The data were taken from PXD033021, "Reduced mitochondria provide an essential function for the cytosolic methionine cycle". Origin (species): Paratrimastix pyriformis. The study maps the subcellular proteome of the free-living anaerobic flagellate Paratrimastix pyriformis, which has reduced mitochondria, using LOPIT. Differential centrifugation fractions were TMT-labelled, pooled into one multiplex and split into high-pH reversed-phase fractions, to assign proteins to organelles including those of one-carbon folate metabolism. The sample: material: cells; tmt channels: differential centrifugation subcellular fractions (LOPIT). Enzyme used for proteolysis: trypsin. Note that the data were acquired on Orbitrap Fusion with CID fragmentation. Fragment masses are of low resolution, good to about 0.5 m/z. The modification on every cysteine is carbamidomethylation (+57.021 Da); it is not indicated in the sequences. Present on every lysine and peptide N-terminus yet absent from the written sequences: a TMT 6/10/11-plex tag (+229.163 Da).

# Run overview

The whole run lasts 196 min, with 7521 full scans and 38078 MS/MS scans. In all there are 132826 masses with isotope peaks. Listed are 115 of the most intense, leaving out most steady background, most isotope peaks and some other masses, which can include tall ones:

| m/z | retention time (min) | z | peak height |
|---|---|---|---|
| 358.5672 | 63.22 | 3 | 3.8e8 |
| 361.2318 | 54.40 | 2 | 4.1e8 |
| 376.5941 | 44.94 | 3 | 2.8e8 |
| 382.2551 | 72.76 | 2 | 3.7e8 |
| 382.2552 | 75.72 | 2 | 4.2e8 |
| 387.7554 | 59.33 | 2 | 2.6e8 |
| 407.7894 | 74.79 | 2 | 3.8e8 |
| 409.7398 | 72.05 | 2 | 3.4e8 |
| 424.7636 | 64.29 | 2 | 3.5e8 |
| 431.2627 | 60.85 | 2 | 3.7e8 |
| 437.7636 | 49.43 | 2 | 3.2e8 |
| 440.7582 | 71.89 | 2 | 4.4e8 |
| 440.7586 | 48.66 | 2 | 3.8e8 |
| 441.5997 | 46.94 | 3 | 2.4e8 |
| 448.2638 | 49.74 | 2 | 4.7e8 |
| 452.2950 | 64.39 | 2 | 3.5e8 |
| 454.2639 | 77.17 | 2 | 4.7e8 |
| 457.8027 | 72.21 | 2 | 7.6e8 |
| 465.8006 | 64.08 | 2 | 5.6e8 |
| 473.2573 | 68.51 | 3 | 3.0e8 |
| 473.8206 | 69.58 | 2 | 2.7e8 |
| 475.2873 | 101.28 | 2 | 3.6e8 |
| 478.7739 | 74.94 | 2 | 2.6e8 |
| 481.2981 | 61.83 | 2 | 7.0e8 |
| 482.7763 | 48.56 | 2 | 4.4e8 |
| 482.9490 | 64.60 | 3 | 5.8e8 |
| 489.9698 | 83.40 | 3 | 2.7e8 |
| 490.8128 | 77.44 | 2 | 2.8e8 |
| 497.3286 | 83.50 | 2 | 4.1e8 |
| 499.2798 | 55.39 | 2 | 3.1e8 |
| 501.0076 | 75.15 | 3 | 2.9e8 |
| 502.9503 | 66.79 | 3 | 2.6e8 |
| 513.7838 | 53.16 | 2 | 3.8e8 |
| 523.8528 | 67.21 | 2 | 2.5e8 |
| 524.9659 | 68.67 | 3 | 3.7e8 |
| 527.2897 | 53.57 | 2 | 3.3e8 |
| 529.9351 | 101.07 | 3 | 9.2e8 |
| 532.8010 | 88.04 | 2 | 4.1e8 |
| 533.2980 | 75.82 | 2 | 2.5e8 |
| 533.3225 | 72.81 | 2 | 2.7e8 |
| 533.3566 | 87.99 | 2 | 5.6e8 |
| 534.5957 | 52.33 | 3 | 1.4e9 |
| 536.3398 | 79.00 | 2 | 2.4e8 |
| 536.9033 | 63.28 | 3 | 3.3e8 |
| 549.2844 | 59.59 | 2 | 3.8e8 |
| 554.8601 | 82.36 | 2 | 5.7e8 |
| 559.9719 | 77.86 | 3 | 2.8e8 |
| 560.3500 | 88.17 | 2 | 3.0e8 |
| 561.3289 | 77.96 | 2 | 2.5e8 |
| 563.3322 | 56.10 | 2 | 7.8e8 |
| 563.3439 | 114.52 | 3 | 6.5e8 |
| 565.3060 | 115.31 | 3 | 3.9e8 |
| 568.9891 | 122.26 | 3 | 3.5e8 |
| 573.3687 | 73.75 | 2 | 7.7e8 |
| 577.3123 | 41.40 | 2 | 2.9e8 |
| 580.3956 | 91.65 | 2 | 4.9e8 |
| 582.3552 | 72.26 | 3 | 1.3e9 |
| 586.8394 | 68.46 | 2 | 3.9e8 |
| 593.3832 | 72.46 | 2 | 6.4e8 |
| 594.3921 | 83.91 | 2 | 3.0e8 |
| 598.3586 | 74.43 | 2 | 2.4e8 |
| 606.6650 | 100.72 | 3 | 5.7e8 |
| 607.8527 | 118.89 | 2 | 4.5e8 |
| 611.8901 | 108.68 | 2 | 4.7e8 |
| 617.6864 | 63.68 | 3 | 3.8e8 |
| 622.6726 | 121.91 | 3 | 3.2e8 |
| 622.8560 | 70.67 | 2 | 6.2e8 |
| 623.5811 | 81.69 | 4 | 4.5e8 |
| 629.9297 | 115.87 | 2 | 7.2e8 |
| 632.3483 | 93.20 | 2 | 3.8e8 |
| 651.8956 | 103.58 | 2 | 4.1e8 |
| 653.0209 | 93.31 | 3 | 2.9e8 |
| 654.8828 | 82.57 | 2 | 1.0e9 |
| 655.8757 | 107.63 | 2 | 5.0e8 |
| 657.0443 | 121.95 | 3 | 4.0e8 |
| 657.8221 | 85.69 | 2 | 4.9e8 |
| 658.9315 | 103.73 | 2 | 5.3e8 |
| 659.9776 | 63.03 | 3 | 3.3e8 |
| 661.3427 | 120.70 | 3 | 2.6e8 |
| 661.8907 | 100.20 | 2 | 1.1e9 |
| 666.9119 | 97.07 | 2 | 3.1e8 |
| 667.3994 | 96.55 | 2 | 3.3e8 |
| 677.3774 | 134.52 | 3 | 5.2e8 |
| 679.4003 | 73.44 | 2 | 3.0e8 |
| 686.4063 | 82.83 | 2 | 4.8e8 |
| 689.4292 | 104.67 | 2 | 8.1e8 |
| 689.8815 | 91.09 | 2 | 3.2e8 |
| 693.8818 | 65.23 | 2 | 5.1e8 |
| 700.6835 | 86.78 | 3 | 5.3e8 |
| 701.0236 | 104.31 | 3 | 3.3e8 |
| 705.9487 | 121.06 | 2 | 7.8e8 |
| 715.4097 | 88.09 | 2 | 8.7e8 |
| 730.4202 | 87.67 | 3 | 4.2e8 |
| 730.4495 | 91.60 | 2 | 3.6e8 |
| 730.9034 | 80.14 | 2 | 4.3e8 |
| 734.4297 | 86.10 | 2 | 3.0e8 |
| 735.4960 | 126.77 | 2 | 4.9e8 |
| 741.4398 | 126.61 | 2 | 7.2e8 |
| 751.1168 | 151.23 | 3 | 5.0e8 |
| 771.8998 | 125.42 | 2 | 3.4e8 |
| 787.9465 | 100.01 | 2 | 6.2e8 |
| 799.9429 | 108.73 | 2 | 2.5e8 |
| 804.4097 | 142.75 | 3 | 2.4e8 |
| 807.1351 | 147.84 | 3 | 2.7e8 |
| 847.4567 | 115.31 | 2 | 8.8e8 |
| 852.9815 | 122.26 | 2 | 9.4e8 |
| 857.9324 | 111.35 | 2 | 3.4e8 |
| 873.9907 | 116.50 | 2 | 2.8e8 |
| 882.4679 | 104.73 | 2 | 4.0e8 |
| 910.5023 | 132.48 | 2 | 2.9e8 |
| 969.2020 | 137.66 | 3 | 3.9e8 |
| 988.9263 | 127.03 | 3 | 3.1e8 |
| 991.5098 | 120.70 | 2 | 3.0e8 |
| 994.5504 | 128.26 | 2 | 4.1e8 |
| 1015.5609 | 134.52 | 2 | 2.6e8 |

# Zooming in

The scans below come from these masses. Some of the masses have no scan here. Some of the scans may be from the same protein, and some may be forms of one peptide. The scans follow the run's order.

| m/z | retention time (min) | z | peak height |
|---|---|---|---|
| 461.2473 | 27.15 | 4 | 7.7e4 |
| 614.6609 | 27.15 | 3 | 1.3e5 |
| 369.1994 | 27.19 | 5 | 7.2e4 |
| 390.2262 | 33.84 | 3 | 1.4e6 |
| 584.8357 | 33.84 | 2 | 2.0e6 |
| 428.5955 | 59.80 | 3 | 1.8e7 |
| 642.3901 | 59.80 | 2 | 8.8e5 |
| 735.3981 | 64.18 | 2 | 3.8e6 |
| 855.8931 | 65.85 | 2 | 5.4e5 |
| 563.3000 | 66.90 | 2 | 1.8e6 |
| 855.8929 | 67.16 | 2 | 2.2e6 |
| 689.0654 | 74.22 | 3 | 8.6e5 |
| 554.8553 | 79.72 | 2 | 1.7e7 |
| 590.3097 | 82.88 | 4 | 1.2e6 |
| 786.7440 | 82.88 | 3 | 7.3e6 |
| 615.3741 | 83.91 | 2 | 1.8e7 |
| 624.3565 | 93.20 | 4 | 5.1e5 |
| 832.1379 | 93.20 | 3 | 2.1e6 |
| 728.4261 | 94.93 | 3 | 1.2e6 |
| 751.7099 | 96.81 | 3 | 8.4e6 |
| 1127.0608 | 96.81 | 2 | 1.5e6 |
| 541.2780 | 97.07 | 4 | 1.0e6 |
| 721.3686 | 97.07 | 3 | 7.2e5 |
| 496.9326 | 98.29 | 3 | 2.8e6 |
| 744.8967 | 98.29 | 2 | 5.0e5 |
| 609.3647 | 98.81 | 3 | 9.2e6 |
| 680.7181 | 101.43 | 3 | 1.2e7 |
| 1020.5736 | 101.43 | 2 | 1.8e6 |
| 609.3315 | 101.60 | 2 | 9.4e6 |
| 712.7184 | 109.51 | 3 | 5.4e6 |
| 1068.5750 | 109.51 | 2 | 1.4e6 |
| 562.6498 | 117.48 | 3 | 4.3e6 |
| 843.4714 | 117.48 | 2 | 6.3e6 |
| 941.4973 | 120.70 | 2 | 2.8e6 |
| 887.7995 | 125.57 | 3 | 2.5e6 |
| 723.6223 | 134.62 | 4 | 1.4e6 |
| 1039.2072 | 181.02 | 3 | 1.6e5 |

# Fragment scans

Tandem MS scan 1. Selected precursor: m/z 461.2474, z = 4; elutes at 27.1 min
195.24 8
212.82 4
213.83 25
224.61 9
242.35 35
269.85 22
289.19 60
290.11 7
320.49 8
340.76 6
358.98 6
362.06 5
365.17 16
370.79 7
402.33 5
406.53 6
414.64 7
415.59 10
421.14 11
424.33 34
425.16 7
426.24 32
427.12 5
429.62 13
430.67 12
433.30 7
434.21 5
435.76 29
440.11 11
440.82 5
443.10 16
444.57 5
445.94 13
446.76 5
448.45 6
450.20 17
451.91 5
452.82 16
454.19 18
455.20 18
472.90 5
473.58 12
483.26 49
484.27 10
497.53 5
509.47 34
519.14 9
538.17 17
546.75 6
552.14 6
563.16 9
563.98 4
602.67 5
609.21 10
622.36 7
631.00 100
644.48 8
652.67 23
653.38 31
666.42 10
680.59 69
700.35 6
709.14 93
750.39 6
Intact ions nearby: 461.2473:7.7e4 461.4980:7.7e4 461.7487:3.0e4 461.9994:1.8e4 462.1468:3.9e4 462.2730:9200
Sequence: GHNPDRPVTGVGHGGR - 99%
Annotation:
* 213.83 = y_4 2+
* 242.35 = y_5 2+
* 269.85 = b_3 2+
* 289.19 = y_3
* 365.17 = y_11 3+
* 370.79 = y_8 2+
* 424.33 = b_2
* 425.16 = b_2 isotope
* 426.24 = y_4
* 427.12 = y_4 isotope
* 435.76 = y_13 3+
* 454.19 = b_11 3+ or b_6 2+
* 483.26 = y_5
* 484.27 = y_5 isotope
* 631.00 = b_10 2+
* 680.59 = b_11 2+
* 709.14 = b_12 2+
* 750.39 = b_5

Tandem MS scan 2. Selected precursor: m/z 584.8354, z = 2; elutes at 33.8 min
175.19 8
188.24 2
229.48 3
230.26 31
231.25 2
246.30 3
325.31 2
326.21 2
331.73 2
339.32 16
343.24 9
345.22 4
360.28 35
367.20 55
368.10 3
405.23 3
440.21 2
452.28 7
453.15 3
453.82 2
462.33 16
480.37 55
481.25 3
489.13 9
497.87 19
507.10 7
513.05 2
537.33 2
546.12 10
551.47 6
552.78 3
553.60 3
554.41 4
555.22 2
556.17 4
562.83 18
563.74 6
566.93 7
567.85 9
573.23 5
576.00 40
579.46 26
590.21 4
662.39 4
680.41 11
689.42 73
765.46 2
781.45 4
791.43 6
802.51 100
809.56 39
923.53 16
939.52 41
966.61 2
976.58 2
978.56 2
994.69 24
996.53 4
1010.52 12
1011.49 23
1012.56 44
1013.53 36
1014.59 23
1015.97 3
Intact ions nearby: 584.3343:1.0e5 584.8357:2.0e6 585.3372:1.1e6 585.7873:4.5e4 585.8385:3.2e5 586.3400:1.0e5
Sequence: HIVTENAR - 99%
Annotation:
* 175.19 = y_1
* 246.30 = y_2
* 339.32 = a_1
* 343.24 = y_3-NH3
* 345.22 = y_6 2+
* 360.28 = y_3
* 367.20 = b_1
* 368.10 = b_1 isotope
* 452.28 = a_2
* 462.33 = b_2-H2O
* 480.37 = b_2
* 481.25 = b_2 isotope
* 497.87 = b_7 2+
* 551.47 = a_3
* 573.23 = y_5-NH3
* 576.00 = precursor-H2O 2+
* 579.46 = b_3
* 662.39 = b_4-H2O
* 680.41 = b_4
* 689.42 = y_6
* 791.43 = b_5-H2O
* 802.51 = y_7
* 809.56 = b_5
* 923.53 = b_6
* 966.61 = a_7
* 976.58 = b_7-H2O
* 994.69 = b_7

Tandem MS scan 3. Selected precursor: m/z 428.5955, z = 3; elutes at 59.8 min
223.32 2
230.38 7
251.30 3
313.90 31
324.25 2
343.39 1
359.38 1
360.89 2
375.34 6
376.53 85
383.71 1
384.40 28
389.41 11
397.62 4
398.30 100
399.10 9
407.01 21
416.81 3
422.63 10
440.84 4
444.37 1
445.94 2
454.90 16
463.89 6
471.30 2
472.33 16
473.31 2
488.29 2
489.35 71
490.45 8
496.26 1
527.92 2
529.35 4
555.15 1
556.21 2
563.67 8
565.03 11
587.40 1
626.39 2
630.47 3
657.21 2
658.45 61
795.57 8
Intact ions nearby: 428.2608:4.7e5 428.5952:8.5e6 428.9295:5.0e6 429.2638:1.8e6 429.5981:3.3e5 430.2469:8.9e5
Sequence: LEGEHLK - 99%
Annotation:
* 313.90 = y_3 2+
* 376.53 = y_1
* 389.41 = b_5-H2O 2+
* 398.30 = b_5 2+
* 407.01 = y_5 2+
* 422.63 = precursor-H2O 3+
* 454.90 = b_6 2+
* 472.33 = b_2
* 473.31 = b_2 isotope
* 489.35 = y_2
* 490.45 = y_2 isotope
* 529.35 = b_3
* 626.39 = y_3
* 658.45 = b_4
* 795.57 = b_5

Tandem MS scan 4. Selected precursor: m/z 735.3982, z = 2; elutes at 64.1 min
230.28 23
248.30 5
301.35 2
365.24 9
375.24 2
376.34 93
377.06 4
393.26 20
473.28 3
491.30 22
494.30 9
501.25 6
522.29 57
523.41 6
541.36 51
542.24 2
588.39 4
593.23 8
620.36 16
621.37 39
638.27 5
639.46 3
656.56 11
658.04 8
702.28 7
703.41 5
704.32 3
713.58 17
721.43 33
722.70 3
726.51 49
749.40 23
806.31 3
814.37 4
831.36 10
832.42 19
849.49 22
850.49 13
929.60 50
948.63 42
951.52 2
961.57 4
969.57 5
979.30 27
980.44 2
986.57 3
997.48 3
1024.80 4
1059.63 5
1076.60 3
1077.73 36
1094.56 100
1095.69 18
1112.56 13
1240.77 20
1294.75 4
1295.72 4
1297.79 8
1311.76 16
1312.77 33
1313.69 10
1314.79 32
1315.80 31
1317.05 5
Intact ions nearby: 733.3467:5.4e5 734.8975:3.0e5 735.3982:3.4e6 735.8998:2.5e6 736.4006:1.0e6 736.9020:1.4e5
Sequence: YEVQTEDK - 99%
Annotation:
* 365.24 = a_1
* 376.34 = y_1
* 393.26 = b_1
* 473.28 = y_2-H2O
* 491.30 = y_2
* 494.30 = a_2
* 522.29 = b_2
* 523.41 = b_2 isotope
* 593.23 = a_3
* 620.36 = y_3
* 621.37 = b_3
* 721.43 = y_4
* 726.51 = precursor-H2O 2+
* 749.40 = b_4
* 832.42 = y_5-NH3 or b_5-H2O
* 849.49 = y_5
* 850.49 = b_5
* 948.63 = y_6
* 951.52 = a_6
* 961.57 = b_6-H2O
* 1059.63 = y_7-H2O
* 1076.60 = b_7-H2O
* 1077.73 = y_7
* 1094.56 = b_7
* 1095.69 = b_7 isotope

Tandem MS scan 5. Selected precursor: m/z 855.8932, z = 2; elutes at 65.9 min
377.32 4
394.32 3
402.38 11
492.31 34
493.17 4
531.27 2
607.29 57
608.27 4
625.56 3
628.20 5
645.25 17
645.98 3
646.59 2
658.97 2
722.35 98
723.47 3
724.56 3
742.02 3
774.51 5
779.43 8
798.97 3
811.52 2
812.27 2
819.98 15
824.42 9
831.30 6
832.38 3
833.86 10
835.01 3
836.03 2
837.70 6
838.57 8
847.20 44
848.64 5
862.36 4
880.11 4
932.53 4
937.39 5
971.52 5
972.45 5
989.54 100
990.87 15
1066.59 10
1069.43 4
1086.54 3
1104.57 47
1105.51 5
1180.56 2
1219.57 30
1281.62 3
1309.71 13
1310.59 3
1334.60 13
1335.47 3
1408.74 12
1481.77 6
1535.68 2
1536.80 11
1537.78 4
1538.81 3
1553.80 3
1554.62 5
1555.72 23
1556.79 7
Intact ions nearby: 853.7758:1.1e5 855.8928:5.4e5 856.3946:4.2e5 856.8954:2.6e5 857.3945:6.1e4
Sequence: FDDN[Deamidated]GTGENEVQR - 99%
Annotation:
* 377.32 = b_1
* 402.38 = y_3
* 492.31 = b_2
* 493.17 = b_2 isotope
* 531.27 = y_4
* 607.29 = b_3
* 608.27 = b_3 isotope
* 645.25 = y_5
* 722.35 = b_4
* 723.47 = b_4 isotope
* 774.51 = y_6
* 779.43 = b_5
* 847.20 = precursor-H2O 2+
* 862.36 = b_6-H2O
* 932.53 = y_8
* 937.39 = b_7
* 971.52 = y_9-H2O
* 989.54 = y_9
* 1066.59 = b_8
* 1086.54 = y_10-H2O
* 1104.57 = y_10
* 1105.51 = y_10 isotope
* 1180.56 = b_9
* 1219.57 = y_11
* 1281.62 = a_10
* 1309.71 = b_10
* 1310.59 = b_10 isotope
* 1334.60 = y_12
* 1335.47 = y_12 isotope
* 1408.74 = b_11
* 1536.80 = b_12
* 1537.78 = b_12 isotope

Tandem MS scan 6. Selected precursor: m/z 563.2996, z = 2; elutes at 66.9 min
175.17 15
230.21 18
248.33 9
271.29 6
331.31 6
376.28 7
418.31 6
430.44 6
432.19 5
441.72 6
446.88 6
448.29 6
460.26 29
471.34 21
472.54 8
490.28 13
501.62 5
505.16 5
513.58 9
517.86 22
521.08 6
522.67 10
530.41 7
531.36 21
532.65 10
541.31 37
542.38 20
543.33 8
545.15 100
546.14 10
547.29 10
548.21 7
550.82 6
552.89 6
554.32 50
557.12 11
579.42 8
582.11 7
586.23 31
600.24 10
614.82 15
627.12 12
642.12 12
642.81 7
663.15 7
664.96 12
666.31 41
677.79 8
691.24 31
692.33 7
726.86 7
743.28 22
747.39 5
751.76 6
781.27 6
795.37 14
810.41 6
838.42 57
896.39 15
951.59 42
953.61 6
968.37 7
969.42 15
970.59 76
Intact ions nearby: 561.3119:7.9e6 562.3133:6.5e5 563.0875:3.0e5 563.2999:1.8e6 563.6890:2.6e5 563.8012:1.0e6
Sequence: TEACFIR - 98%
Annotation:
* 175.17 = y_1
* 331.31 = b_1
* 418.31 = y_3-NH3
* 432.19 = a_2
* 460.26 = b_2
* 531.36 = b_3
* 554.32 = precursor-H2O 2+
* 666.31 = y_5
* 691.24 = b_4
* 692.33 = b_4 isotope
* 795.37 = y_6
* 810.41 = a_5
* 838.42 = b_5
* 951.59 = b_6

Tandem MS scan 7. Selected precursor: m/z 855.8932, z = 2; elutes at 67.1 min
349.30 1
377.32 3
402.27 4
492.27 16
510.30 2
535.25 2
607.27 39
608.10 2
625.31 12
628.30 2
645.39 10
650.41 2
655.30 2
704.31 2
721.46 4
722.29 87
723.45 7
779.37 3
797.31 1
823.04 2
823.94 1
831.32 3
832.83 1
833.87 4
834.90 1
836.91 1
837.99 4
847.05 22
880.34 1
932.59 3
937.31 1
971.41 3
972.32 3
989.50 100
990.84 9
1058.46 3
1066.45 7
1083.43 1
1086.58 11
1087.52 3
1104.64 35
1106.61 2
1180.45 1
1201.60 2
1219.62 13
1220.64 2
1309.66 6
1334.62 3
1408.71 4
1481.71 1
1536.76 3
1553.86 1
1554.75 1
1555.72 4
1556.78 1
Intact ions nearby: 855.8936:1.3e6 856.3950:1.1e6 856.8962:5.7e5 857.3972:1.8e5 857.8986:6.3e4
Same precursor as scan 5. The peaks in common include scan 5's b_12, y_3, y_5, y_8, y_9, y_10, y_11 and y_12.
Sequence: FDDN[Deamidated]GTGENEVQR - 99%
Annotation:
* 377.32 = b_1
* 402.27 = y_3
* 492.27 = b_2
* 607.27 = b_3
* 608.10 = b_3 isotope
* 628.30 = y_5-NH3
* 645.39 = y_5
* 722.29 = b_4
* 723.45 = b_4 isotope
* 779.37 = b_5
* 831.32 = y_7
* 847.05 = precursor-H2O 2+
* 932.59 = y_8
* 971.41 = y_9-H2O
* 972.32 = y_9-NH3
* 989.50 = y_9
* 1066.45 = b_8
* 1086.58 = y_10-H2O
* 1104.64 = y_10
* 1219.62 = y_11
* 1220.64 = y_11 isotope
* 1309.66 = b_10
* 1334.62 = y_12
* 1408.71 = b_11
* 1536.76 = b_12

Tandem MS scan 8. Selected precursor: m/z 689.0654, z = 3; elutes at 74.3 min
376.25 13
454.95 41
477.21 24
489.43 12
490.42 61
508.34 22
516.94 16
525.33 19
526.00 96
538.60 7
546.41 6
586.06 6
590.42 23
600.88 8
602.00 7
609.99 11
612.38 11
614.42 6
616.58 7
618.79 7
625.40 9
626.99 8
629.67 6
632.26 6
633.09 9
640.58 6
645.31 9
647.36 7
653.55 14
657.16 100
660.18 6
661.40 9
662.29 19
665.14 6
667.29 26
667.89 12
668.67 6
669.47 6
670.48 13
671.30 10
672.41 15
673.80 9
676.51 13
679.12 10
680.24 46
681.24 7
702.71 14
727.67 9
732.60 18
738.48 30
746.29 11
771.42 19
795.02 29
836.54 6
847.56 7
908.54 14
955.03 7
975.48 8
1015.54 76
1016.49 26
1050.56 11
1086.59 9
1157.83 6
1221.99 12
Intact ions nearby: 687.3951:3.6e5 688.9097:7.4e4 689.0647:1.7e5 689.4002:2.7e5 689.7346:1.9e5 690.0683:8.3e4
Sequence: QALTGAHAAPADAALTK - 99%
Annotation:
* 376.25 = y_1
* 454.95 = b_7 2+
* 477.21 = y_2
* 490.42 = b_8 2+
* 508.34 = y_8 2+
* 516.94 = b_9-H2O 2+
* 525.33 = b_3-NH3
* 526.00 = b_9 2+
* 590.42 = y_3
* 600.88 = b_11-H2O 2+
* 609.99 = b_11 2+
* 625.40 = b_4-H2O
* 661.40 = y_4
* 667.29 = b_12 2+
* 672.41 = a_5
* 732.60 = y_5
* 738.48 = b_14 2+
* 771.42 = b_6
* 795.02 = b_15 2+
* 836.54 = b_16-H2O 2+
* 847.56 = y_6
* 908.54 = b_7
* 1015.54 = y_8
* 1016.49 = y_8 isotope
* 1050.56 = b_9
* 1086.59 = y_9

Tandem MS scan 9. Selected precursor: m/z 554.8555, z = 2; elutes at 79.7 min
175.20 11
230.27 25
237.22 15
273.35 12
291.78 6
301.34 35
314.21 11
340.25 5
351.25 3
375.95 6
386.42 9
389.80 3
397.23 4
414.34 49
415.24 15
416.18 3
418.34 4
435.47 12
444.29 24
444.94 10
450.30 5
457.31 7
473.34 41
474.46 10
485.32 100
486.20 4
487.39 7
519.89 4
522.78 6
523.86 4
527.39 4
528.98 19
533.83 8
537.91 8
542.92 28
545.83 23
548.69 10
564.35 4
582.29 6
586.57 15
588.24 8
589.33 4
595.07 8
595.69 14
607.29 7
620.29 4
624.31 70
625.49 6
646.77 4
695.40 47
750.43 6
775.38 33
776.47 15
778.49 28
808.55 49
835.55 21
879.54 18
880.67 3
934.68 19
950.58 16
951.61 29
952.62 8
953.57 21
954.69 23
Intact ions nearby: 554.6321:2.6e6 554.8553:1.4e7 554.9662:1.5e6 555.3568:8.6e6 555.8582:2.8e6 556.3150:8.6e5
Sequence: ALAPPVGVR - 98%
Annotation:
* 175.20 = y_1
* 273.35 = a_1
* 301.34 = b_1
* 314.21 = y_3-NH3
* 386.42 = a_2
* 414.34 = b_2
* 415.24 = b_2 isotope
* 457.31 = a_3
* 485.32 = b_3
* 486.20 = b_3 isotope
* 527.39 = y_5
* 545.83 = precursor-H2O 2+
* 564.35 = b_4-H2O
* 582.29 = b_4
* 607.29 = y_6-NH3
* 624.31 = y_6
* 625.49 = y_6 isotope
* 695.40 = y_7
* 778.49 = b_6
* 808.55 = y_8
* 835.55 = b_7
* 934.68 = b_8

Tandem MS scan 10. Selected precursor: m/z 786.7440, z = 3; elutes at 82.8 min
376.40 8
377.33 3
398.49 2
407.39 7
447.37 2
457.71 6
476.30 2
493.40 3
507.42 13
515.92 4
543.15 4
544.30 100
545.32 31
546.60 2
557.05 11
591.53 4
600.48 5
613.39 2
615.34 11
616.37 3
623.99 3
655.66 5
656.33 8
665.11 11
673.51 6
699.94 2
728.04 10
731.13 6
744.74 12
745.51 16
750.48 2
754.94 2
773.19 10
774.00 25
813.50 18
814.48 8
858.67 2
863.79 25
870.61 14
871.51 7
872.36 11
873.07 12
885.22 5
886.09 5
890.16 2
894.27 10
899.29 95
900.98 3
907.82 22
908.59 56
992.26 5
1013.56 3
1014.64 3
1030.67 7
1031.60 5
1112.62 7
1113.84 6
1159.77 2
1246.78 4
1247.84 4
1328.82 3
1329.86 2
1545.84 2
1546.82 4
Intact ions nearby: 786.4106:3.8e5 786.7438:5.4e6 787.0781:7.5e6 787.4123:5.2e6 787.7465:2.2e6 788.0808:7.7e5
Sequence: FVHGDEVVSECGPTAPAK - 99%
Annotation:
* 376.40 = y_1
* 407.39 = y_6 2+
* 447.37 = y_2
* 457.71 = b_6 2+
* 476.30 = b_2
* 507.42 = b_7 2+
* 515.92 = y_8 2+
* 544.30 = y_3
* 545.32 = y_3 isotope
* 557.05 = b_8 2+
* 591.53 = b_9-H2O 2+
* 600.48 = b_9 2+
* 613.39 = b_3
* 615.34 = y_4
* 616.37 = y_4 isotope
* 623.99 = y_10 2+
* 673.51 = y_11 2+
* 744.74 = b_11 2+
* 773.19 = b_12 2+
* 813.50 = y_6
* 814.48 = y_6 isotope
* 870.61 = y_7
* 871.51 = y_7 isotope
* 872.36 = b_14 2+
* 899.29 = b_15-H2O 2+
* 907.82 = b_15 2+
* 1030.67 = y_8
* 1031.60 = y_8 isotope
* 1112.62 = b_8
* 1159.77 = y_9
* 1246.78 = y_10
* 1247.84 = y_10 isotope
* 1328.82 = b_10
* 1329.86 = b_10 isotope
* 1545.84 = b_12

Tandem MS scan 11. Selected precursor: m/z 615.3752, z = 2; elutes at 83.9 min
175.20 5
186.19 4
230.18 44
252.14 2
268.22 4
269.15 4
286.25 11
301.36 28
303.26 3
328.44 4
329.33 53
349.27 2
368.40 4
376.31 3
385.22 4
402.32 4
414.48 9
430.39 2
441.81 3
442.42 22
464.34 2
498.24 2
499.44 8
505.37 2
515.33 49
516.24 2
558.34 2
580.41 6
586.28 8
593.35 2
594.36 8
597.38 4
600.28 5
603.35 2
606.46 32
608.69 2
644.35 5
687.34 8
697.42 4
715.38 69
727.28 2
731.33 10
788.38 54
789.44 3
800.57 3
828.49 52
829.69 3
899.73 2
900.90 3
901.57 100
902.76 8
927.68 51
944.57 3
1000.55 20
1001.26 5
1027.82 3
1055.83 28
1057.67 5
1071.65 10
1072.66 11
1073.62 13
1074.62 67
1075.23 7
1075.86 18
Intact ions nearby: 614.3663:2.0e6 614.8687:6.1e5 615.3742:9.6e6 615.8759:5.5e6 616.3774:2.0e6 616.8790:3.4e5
Sequence: VIGSELVQR - 99%
Annotation:
* 175.20 = y_1
* 286.25 = y_2-NH3
* 301.36 = a_1
* 303.26 = y_2
* 329.33 = b_1
* 385.22 = y_3-NH3
* 402.32 = y_3
* 414.48 = a_2
* 442.42 = b_2
* 498.24 = y_4-NH3
* 499.44 = b_3
* 515.33 = y_4
* 516.24 = y_4 isotope
* 586.28 = b_4
* 606.46 = precursor-H2O 2+
* 644.35 = y_5
* 697.42 = b_5-H2O
* 715.38 = b_5
* 731.33 = y_6
* 788.38 = y_7
* 789.44 = y_7 isotope
* 800.57 = a_6
* 828.49 = b_6
* 901.57 = y_8
* 902.76 = y_8 isotope
* 927.68 = b_7
* 1055.83 = b_8

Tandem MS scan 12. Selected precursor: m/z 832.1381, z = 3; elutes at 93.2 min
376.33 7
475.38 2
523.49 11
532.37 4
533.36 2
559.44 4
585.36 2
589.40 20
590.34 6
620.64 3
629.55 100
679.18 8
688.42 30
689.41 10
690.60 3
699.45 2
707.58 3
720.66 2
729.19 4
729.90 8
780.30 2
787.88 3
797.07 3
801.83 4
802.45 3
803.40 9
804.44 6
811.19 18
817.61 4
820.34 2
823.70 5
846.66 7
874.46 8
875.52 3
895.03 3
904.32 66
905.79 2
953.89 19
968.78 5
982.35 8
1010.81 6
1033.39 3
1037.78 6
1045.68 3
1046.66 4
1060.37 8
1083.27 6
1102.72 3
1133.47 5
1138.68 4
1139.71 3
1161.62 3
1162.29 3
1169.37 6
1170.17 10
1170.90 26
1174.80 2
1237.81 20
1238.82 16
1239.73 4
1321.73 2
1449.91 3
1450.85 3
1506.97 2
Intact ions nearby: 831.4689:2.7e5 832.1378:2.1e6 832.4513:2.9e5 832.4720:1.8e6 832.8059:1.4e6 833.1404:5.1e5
Sequence: TVEEKPDVTYADVGGVK - 99%
Annotation:
* 376.33 = y_1
* 475.38 = y_2
* 523.49 = b_5 2+
* 532.37 = y_3
* 559.44 = b_3
* 589.40 = y_4
* 590.34 = y_4 isotope
* 629.55 = b_7 2+
* 679.18 = b_8 2+
* 688.42 = y_5 or b_4
* 803.40 = y_6
* 804.44 = y_6 isotope
* 811.19 = b_10 2+
* 846.66 = b_11 2+
* 874.46 = y_7
* 875.52 = y_7 isotope
* 904.32 = y_13 2+ or b_12 2+
* 953.89 = b_13 2+
* 968.78 = y_14 2+
* 982.35 = b_14 2+
* 1010.81 = b_15 2+
* 1037.78 = y_8
* 1045.68 = b_5
* 1060.37 = b_16 2+
* 1138.68 = y_9
* 1139.71 = y_9 isotope
* 1237.81 = y_10
* 1238.82 = y_10 isotope
* 1449.91 = y_12
* 1450.85 = y_12 isotope

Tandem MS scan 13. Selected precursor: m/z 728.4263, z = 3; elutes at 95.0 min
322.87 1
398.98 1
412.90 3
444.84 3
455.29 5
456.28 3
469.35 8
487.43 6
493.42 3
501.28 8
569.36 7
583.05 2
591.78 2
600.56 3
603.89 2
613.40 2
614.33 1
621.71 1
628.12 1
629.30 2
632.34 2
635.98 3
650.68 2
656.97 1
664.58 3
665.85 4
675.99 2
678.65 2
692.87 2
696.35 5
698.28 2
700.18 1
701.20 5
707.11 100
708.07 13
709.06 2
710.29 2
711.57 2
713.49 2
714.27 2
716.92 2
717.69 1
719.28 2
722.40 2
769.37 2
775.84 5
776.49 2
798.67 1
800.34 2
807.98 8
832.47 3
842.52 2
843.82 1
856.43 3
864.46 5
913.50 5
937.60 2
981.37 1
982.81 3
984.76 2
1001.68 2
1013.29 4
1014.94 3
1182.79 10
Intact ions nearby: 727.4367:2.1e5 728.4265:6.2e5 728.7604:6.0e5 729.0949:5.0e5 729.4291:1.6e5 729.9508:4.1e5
Sequence: GKPM[Oxidation]IPTAGSAEIPLAR - 99%
Annotation:
* 444.84 = b_4 2+
* 569.36 = y_5
* 591.78 = y_12 2+
* 635.98 = b_8 2+
* 664.58 = b_9 2+
* 698.28 = y_6
* 807.98 = b_12 2+
* 856.43 = y_8
* 864.46 = b_13 2+
* 913.50 = y_9
* 1182.79 = y_12 or b_7-NH3

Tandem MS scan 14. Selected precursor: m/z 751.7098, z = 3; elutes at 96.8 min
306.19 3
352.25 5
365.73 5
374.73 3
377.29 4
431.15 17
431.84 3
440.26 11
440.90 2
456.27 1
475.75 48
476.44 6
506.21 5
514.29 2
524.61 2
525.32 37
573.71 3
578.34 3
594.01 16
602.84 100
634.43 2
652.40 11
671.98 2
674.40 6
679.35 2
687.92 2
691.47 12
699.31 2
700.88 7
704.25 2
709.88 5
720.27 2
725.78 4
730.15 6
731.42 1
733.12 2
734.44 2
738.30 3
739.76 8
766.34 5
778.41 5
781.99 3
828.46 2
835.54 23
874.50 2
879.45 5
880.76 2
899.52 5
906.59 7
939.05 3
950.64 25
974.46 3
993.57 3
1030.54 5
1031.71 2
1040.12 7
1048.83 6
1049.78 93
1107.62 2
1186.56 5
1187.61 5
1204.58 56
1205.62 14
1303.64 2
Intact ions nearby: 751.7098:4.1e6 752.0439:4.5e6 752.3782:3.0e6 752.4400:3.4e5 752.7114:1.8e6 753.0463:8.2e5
Sequence: SNFTSLAVPNSAGSGQEAMR - 99%
Annotation:
* 306.19 = y_2
* 377.29 = y_3
* 431.15 = b_2
* 440.26 = b_6 2+
* 475.75 = b_7 2+
* 506.21 = y_4
* 525.32 = b_8 2+
* 578.34 = b_3
* 594.01 = y_12-H2O 2+
* 602.84 = y_12 2+
* 634.43 = y_5
* 652.40 = y_13 2+
* 691.47 = y_6
* 766.34 = b_5
* 778.41 = y_7
* 781.99 = b_14 2+
* 835.54 = y_8
* 879.45 = b_6
* 906.59 = y_9
* 939.05 = b_17 2+
* 950.64 = b_7
* 993.57 = y_10
* 1040.12 = b_19 2+
* 1049.78 = b_8
* 1107.62 = y_11
* 1204.58 = y_12
* 1205.62 = y_12 isotope
* 1303.64 = y_13

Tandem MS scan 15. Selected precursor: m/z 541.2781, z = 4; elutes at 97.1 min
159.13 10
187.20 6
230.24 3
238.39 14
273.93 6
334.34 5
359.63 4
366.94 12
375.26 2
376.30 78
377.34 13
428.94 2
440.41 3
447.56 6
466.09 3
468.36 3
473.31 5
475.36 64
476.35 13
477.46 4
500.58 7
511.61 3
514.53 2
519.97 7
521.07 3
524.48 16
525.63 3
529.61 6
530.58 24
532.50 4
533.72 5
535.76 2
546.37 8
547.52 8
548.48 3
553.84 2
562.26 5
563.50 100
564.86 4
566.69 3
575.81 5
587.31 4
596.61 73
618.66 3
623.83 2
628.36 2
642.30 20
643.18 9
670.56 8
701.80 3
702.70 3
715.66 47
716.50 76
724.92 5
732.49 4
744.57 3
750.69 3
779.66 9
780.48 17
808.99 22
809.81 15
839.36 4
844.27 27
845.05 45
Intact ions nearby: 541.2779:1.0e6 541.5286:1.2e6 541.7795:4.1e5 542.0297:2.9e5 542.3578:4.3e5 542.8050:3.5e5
Sequence: VHHDFEECFWAVK - 99%
Annotation:
* 159.13 = W immonium
* 238.39 = y_2 2+
* 366.94 = y_4 2+
* 376.30 = y_1
* 377.34 = y_1 isotope
* 475.36 = y_2
* 476.35 = y_2 isotope
* 546.37 = y_3
* 562.26 = b_7 2+
* 563.50 = b_11 3+
* 596.61 = b_12 3+
* 642.30 = b_8 2+
* 715.66 = b_9 2+
* 732.49 = y_4
* 780.48 = y_10 2+
* 808.99 = b_10 2+
* 844.27 = b_11 2+

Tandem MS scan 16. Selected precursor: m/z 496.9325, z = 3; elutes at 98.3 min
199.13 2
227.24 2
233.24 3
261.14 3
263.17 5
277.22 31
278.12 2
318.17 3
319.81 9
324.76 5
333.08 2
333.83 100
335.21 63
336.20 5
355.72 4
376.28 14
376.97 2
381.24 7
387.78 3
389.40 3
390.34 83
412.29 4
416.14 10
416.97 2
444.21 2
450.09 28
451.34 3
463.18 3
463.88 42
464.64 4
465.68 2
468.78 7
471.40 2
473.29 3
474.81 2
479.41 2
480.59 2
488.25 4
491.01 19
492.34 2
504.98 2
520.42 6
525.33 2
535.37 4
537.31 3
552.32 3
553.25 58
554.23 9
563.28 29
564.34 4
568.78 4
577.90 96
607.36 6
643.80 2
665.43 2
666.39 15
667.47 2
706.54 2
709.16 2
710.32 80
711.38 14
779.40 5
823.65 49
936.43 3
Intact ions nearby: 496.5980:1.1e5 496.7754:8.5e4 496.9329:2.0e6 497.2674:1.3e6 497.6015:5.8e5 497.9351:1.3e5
Sequence: ADHLLFLDCR - 99%
Annotation:
* 277.22 = b_3 2+
* 318.17 = y_2-NH3
* 333.83 = b_4 2+
* 335.21 = y_2
* 355.72 = y_5 2+
* 390.34 = b_5 2+
* 412.29 = y_6 2+
* 416.14 = b_2
* 416.97 = b_2 isotope
* 450.09 = y_3
* 463.88 = b_6 2+
* 468.78 = y_7 2+
* 491.01 = precursor-H2O 3+
* 520.42 = b_7 2+
* 535.37 = b_3-H2O
* 537.31 = y_8 2+
* 553.25 = b_3
* 554.23 = b_3 isotope
* 563.28 = y_4
* 564.34 = y_4 isotope
* 577.90 = b_8 2+
* 666.39 = b_4
* 667.47 = b_4 isotope
* 710.32 = y_5
* 711.38 = y_5 isotope
* 779.40 = b_5
* 823.65 = y_6
* 936.43 = y_7

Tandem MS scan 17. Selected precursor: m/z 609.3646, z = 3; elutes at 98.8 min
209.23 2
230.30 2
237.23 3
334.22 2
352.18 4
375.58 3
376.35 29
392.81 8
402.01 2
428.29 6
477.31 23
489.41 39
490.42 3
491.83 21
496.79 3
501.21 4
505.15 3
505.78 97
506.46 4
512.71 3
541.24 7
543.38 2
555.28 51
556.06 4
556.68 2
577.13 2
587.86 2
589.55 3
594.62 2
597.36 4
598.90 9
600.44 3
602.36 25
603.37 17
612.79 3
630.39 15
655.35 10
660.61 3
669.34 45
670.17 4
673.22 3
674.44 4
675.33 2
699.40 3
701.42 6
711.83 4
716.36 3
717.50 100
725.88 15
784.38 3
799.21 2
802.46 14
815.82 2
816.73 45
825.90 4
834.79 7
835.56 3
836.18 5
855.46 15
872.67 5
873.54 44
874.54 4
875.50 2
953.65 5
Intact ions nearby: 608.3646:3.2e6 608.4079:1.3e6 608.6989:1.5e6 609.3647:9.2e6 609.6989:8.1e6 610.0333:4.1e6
Sequence: SLAEATAHVDLIK - 99%
Annotation:
* 376.35 = y_1
* 392.81 = b_6-H2O 2+
* 477.31 = y_6 2+
* 489.41 = y_2
* 490.42 = y_2 isotope
* 505.78 = b_8 2+
* 555.28 = b_9 2+
* 598.90 = y_9 2+
* 602.36 = y_3 or a_4
* 630.39 = b_4
* 669.34 = b_11 2+
* 701.42 = b_5
* 717.50 = y_4
* 725.88 = b_12 2+
* 802.46 = b_6
* 816.73 = y_5
* 855.46 = b_7-H2O
* 873.54 = b_7
* 874.54 = b_7 isotope
* 953.65 = y_6

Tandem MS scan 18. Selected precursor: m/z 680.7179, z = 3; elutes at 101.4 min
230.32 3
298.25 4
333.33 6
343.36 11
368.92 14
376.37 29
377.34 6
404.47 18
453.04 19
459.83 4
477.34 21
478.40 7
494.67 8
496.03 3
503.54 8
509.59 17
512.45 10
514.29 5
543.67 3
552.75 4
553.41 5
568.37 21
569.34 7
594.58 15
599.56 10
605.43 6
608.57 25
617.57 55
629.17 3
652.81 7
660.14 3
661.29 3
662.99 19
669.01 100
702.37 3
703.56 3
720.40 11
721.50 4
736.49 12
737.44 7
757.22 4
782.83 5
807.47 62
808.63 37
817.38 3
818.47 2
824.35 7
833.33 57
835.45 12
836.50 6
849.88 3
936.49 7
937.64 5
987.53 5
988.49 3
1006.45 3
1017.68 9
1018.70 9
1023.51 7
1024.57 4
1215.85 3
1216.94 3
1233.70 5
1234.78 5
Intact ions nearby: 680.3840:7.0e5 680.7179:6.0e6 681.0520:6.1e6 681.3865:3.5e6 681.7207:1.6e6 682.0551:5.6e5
Sequence: LPGAPAAPLSTDDQTK - 99%
Annotation:
* 343.36 = b_1
* 368.92 = b_6 2+
* 376.37 = y_1
* 377.34 = y_1 isotope
* 404.47 = b_7 2+
* 453.04 = b_8 2+
* 477.34 = y_2
* 478.40 = y_2 isotope
* 509.59 = b_9 2+
* 512.45 = y_7 2+
* 568.37 = b_4
* 569.34 = b_4 isotope
* 594.58 = b_11-H2O 2+
* 605.43 = y_3
* 608.57 = y_9-H2O 2+
* 617.57 = y_9 2+
* 652.81 = y_10 2+
* 702.37 = y_4-H2O
* 720.40 = y_4
* 721.50 = y_4 isotope
* 736.49 = b_6
* 737.44 = b_6 isotope
* 807.47 = b_7
* 808.63 = b_7 isotope
* 817.38 = y_5-H2O
* 833.33 = b_15 2+
* 835.45 = y_5
* 836.50 = y_5 isotope
* 936.49 = y_6
* 937.64 = y_6 isotope
* 1017.68 = b_9
* 1023.51 = y_7
* 1024.57 = y_7 isotope
* 1233.70 = y_9
* 1234.78 = y_9 isotope

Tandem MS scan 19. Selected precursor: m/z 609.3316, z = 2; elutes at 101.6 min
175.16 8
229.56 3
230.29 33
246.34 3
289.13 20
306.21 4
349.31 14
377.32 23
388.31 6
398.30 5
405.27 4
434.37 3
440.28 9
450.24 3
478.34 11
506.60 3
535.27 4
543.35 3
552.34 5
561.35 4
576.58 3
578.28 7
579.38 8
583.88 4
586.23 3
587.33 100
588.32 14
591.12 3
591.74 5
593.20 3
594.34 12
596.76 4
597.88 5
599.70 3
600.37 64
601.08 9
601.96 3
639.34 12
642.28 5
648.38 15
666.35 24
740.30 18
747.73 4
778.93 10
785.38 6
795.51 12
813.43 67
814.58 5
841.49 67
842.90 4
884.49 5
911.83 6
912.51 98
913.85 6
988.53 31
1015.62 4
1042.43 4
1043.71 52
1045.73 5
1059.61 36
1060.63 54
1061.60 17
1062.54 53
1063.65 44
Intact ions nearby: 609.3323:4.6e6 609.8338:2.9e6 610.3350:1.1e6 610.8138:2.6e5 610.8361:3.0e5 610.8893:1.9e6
Sequence: FTTSFVMR - 99%
Annotation:
* 175.16 = y_1
* 289.13 = y_2-NH3
* 306.21 = y_2
* 349.31 = a_1
* 377.32 = b_1
* 388.31 = y_3-NH3
* 405.27 = y_3
* 450.24 = a_2
* 478.34 = b_2
* 535.27 = y_4-NH3
* 552.34 = y_4
* 561.35 = b_3-H2O
* 579.38 = b_3
* 600.37 = precursor-H2O 2+
* 601.08 = precursor-NH3 2+
* 639.34 = y_5
* 648.38 = b_4-H2O
* 666.35 = b_4
* 740.30 = y_6
* 795.51 = b_5-H2O
* 813.43 = b_5
* 814.58 = b_5 isotope
* 841.49 = y_7
* 884.49 = a_6
* 912.51 = b_6
* 1015.62 = a_7

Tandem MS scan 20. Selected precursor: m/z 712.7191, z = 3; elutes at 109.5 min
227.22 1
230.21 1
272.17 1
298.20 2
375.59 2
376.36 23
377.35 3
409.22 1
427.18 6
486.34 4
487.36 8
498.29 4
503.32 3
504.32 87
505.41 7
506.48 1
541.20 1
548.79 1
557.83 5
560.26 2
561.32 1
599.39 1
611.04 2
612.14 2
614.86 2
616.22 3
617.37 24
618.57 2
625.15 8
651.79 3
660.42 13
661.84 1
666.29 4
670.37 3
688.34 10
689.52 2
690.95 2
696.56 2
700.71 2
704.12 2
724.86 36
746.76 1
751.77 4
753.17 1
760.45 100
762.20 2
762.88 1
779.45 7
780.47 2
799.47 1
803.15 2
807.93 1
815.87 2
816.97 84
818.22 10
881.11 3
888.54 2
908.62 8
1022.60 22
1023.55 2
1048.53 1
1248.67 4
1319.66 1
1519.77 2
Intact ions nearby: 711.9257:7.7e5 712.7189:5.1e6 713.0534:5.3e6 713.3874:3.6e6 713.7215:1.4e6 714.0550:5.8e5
Sequence: CYLIENPEAEAIQK - 99%
Annotation:
* 376.36 = y_1
* 377.35 = y_1 isotope
* 486.34 = y_2-H2O
* 487.36 = y_2-NH3
* 504.32 = y_2
* 505.41 = y_2 isotope
* 557.83 = y_8 2+
* 617.37 = y_3
* 625.15 = b_8 2+
* 660.42 = b_9 2+
* 666.29 = b_3
* 688.34 = y_4
* 689.52 = y_4 isotope
* 724.86 = b_10 2+
* 760.45 = b_11 2+
* 779.45 = b_4
* 780.47 = b_4 isotope
* 816.97 = b_12 2+
* 881.11 = b_13 2+
* 908.62 = b_5
* 1022.60 = b_6
* 1023.55 = b_6 isotope
* 1248.67 = b_8
* 1519.77 = b_11

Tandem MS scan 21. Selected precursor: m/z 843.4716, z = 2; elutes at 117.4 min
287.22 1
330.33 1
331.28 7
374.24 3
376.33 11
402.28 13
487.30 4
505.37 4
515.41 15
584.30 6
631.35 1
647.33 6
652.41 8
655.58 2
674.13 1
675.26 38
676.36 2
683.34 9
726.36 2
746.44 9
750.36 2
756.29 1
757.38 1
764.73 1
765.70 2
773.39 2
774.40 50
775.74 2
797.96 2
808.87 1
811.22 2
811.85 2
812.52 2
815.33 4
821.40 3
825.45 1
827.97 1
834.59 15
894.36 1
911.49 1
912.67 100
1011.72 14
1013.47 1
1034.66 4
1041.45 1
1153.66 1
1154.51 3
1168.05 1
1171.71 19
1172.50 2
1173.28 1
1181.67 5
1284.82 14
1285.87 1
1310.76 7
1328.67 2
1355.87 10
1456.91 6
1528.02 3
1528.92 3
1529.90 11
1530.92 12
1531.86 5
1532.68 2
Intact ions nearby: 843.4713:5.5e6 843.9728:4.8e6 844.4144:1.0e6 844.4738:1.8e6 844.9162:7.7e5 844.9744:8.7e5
Sequence: TALCVPYFEK - 99%
Annotation:
* 331.28 = b_1
* 374.24 = a_2
* 376.33 = y_1
* 402.28 = b_2
* 505.37 = y_2
* 515.41 = b_3
* 647.33 = a_4
* 652.41 = y_3
* 675.26 = b_4
* 676.36 = b_4 isotope
* 746.44 = a_5
* 774.40 = b_5
* 834.59 = precursor-H2O 2+
* 912.67 = y_5
* 1011.72 = y_6
* 1034.66 = b_7
* 1171.71 = y_7
* 1181.67 = b_8
* 1284.82 = y_8
* 1285.87 = y_8 isotope
* 1310.76 = b_9
* 1355.87 = y_9

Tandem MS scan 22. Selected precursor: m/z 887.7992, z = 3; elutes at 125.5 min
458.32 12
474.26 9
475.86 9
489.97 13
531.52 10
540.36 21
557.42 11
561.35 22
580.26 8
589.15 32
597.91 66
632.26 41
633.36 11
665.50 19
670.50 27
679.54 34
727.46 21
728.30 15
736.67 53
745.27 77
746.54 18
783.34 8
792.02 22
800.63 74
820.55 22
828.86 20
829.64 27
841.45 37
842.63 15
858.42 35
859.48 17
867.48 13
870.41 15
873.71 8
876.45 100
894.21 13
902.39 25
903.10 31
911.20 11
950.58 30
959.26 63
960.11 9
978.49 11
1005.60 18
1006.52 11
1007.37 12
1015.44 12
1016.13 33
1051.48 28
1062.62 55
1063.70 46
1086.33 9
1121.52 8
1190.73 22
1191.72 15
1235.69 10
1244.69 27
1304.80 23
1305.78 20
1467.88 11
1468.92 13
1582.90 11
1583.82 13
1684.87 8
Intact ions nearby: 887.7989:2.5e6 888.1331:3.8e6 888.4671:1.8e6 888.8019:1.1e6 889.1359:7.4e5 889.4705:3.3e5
Sequence: VEVLGNHTDYNQGFILASAIDR - 99%
Annotation:
* 458.32 = b_2
* 474.26 = y_4
* 489.97 = b_7 2+
* 557.42 = b_3
* 561.35 = y_5
* 597.91 = b_9 2+
* 632.26 = y_6
* 633.36 = y_6 isotope
* 670.50 = b_4
* 679.54 = b_10 2+
* 736.67 = b_11 2+
* 745.27 = y_7
* 800.63 = b_12 2+
* 828.86 = b_13 2+
* 841.45 = b_6
* 858.42 = y_8
* 859.48 = y_8 isotope
* 911.20 = y_16 2+
* 959.26 = b_15 2+
* 978.49 = b_7
* 1005.60 = y_9
* 1006.52 = y_9 isotope
* 1015.44 = b_16 2+
* 1051.48 = b_17 2+ or a_8
* 1062.62 = y_10
* 1063.70 = y_10 isotope
* 1190.73 = y_11
* 1191.72 = y_11 isotope
* 1304.80 = y_12
* 1305.78 = y_12 isotope
* 1467.88 = y_13
* 1582.90 = y_14

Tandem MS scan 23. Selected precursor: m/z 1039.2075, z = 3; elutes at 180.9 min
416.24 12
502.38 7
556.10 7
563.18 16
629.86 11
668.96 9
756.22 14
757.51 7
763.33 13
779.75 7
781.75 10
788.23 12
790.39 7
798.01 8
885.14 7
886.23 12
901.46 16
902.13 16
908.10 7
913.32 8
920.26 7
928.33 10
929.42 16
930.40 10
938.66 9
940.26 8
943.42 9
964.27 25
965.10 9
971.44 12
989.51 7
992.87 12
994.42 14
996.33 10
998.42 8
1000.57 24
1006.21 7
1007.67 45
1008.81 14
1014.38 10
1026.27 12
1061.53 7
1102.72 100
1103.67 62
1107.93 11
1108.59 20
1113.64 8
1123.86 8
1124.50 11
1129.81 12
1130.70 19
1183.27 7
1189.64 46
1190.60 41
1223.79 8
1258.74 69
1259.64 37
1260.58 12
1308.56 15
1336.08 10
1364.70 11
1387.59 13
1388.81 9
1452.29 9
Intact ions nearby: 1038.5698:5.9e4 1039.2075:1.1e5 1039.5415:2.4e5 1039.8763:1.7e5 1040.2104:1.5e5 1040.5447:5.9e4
Sequence: SVFPQIVEEPDLDDLSPEINFIVDR - 90%
Annotation:
* 416.24 = b_2
* 502.38 = y_4
* 563.18 = b_3
* 763.33 = y_6
* 788.23 = b_5
* 901.46 = b_6
* 929.42 = y_16 2+
* 964.27 = b_15 2+
* 994.42 = y_17 2+
* 1000.57 = b_7
* 1007.67 = b_16 2+
* 1102.72 = y_9
* 1103.67 = y_9 isotope
* 1107.93 = y_19 2+
* 1129.81 = b_8
* 1189.64 = y_10
* 1190.60 = y_10 isotope
* 1258.74 = b_9
* 1259.64 = b_9 isotope
* 1364.70 = b_22 2+

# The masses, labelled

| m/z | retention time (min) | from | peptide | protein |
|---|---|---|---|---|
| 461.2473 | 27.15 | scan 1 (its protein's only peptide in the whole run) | GHNPDRPVTGVGHGGR | Transcription factor (A0ABQ8UVB9) (rests on one peptide) |
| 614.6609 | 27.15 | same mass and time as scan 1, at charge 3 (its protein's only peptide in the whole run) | GHNPDRPVTGVGHGGR | Transcription factor (A0ABQ8UVB9) (rests on one peptide) |
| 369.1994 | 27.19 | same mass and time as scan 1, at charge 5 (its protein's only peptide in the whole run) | GHNPDRPVTGVGHGGR | Transcription factor (A0ABQ8UVB9) (rests on one peptide) |
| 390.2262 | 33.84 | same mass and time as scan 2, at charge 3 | HIVTENAR | Galactokinase (A0ABQ8UHN6) |
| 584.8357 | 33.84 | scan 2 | HIVTENAR | Galactokinase (A0ABQ8UHN6) |
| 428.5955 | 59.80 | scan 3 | LEGEHLK | Vault protein inter-alpha-trypsin domain (A0ABQ8ULP1) |
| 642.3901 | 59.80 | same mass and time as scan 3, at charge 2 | LEGEHLK | Vault protein inter-alpha-trypsin domain (A0ABQ8ULP1) |
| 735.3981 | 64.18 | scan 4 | YEVQTEDK | Vault protein inter-alpha-trypsin domain (A0ABQ8ULP1) |
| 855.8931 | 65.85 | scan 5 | FDDN[Deamidated]GTGENEVQR | 26S proteasome regulatory subunit 7 (A0ABQ8U9I3) |
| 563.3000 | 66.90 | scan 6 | TEACFIR | 26S proteasome regulatory subunit 7 (A0ABQ8U9I3) |
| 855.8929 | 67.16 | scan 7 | FDDN[Deamidated]GTGENEVQR | 26S proteasome regulatory subunit 7 (A0ABQ8U9I3) |
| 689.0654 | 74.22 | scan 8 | QALTGAHAAPADAALTK | Galactokinase (A0ABQ8UHN6) |
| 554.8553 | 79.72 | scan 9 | ALAPPVGVR | Vault protein inter-alpha-trypsin domain (A0ABQ8ULP1) |
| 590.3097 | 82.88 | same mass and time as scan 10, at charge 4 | FVHGDEVVSECGPTAPAK | Oligoendopeptidase f (A0ABQ8UMJ6) |
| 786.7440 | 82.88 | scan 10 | FVHGDEVVSECGPTAPAK | Oligoendopeptidase f (A0ABQ8UMJ6) |
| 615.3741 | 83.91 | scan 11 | VIGSELVQR | 26S proteasome regulatory subunit 7 (A0ABQ8U9I3) |
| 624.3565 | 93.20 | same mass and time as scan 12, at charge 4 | TVEEKPDVTYADVGGVK | 26S proteasome regulatory subunit 7 (A0ABQ8U9I3) |
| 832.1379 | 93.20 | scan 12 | TVEEKPDVTYADVGGVK | 26S proteasome regulatory subunit 7 (A0ABQ8U9I3) |
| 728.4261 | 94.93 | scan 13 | GKPM[Oxidation]IPTAGSAEIPLAR | Vault protein inter-alpha-trypsin domain (A0ABQ8ULP1) |
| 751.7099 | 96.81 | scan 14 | SNFTSLAVPNSAGSGQEAMR | Oligoendopeptidase f (A0ABQ8UMJ6) |
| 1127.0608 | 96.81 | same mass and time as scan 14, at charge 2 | SNFTSLAVPNSAGSGQEAMR | Oligoendopeptidase f (A0ABQ8UMJ6) |
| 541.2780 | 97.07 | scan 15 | VHHDFEECFWAVK | Oligoendopeptidase f (A0ABQ8UMJ6) |
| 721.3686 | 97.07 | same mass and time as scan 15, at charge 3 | VHHDFEECFWAVK | Oligoendopeptidase f (A0ABQ8UMJ6) |
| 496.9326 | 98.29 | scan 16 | ADHLLFLDCR | Galactokinase (A0ABQ8UHN6) |
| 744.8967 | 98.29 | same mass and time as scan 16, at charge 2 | ADHLLFLDCR | Galactokinase (A0ABQ8UHN6) |
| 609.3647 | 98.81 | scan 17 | SLAEATAHVDLIK | Vault protein inter-alpha-trypsin domain (A0ABQ8ULP1) |
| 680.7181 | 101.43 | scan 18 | LPGAPAAPLSTDDQTK | 26S proteasome regulatory subunit 7 (A0ABQ8U9I3) |
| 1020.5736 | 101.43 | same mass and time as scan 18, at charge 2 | LPGAPAAPLSTDDQTK | 26S proteasome regulatory subunit 7 (A0ABQ8U9I3) |
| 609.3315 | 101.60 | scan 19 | FTTSFVMR | Vault protein inter-alpha-trypsin domain (A0ABQ8ULP1) |
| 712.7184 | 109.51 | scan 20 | CYLIENPEAEAIQK | Oligoendopeptidase f (A0ABQ8UMJ6) |
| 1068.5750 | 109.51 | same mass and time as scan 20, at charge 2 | CYLIENPEAEAIQK | Oligoendopeptidase f (A0ABQ8UMJ6) |
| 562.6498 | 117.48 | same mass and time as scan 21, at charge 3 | TALCVPYFEK | Oligoendopeptidase f (A0ABQ8UMJ6) |
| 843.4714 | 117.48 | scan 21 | TALCVPYFEK | Oligoendopeptidase f (A0ABQ8UMJ6) |
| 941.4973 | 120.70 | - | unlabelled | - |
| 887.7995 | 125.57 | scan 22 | VEVLGNHTDYNQGFILASAIDR | Galactokinase (A0ABQ8UHN6) |
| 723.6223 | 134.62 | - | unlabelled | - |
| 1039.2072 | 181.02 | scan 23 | SVFPQIVEEPDLDDLSPEINFIVDR | Vault protein inter-alpha-trypsin domain (A0ABQ8ULP1) |

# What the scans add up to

- Scans 2, 8, 16 and 22: 4 peptides of Galactokinase (PAPYR_6471, A0ABQ8UHN6). These scans cover residues 30-51, 201-210, 297-304 and 310-326 of its 467 residues.
- Scans 3, 4, 9, 13, 17, 19 and 23: 7 peptides of Vault protein inter-alpha-trypsin domain (PAPYR_5583, A0ABQ8ULP1). These scans cover residues 16-32, 77-84, 158-166, 186-193, 218-224, 257-281 and 333-345 of its 975 residues.
- Scans 5, 6, 7, 11, 12 and 18: 5 peptides of 26S proteasome regulatory subunit 7 (PAPYR_10543, A0ABQ8U9I3). These scans cover residues 137-152, 207-223, 275-290 and 327-339 of its 475 residues.
- Scans 10, 14, 15, 20 and 21: 5 peptides of Oligoendopeptidase f (PAPYR_5209, A0ABQ8UMJ6). These scans cover residues 18-30, 89-102, 319-338, 511-520 and 678-695 of its 716 residues.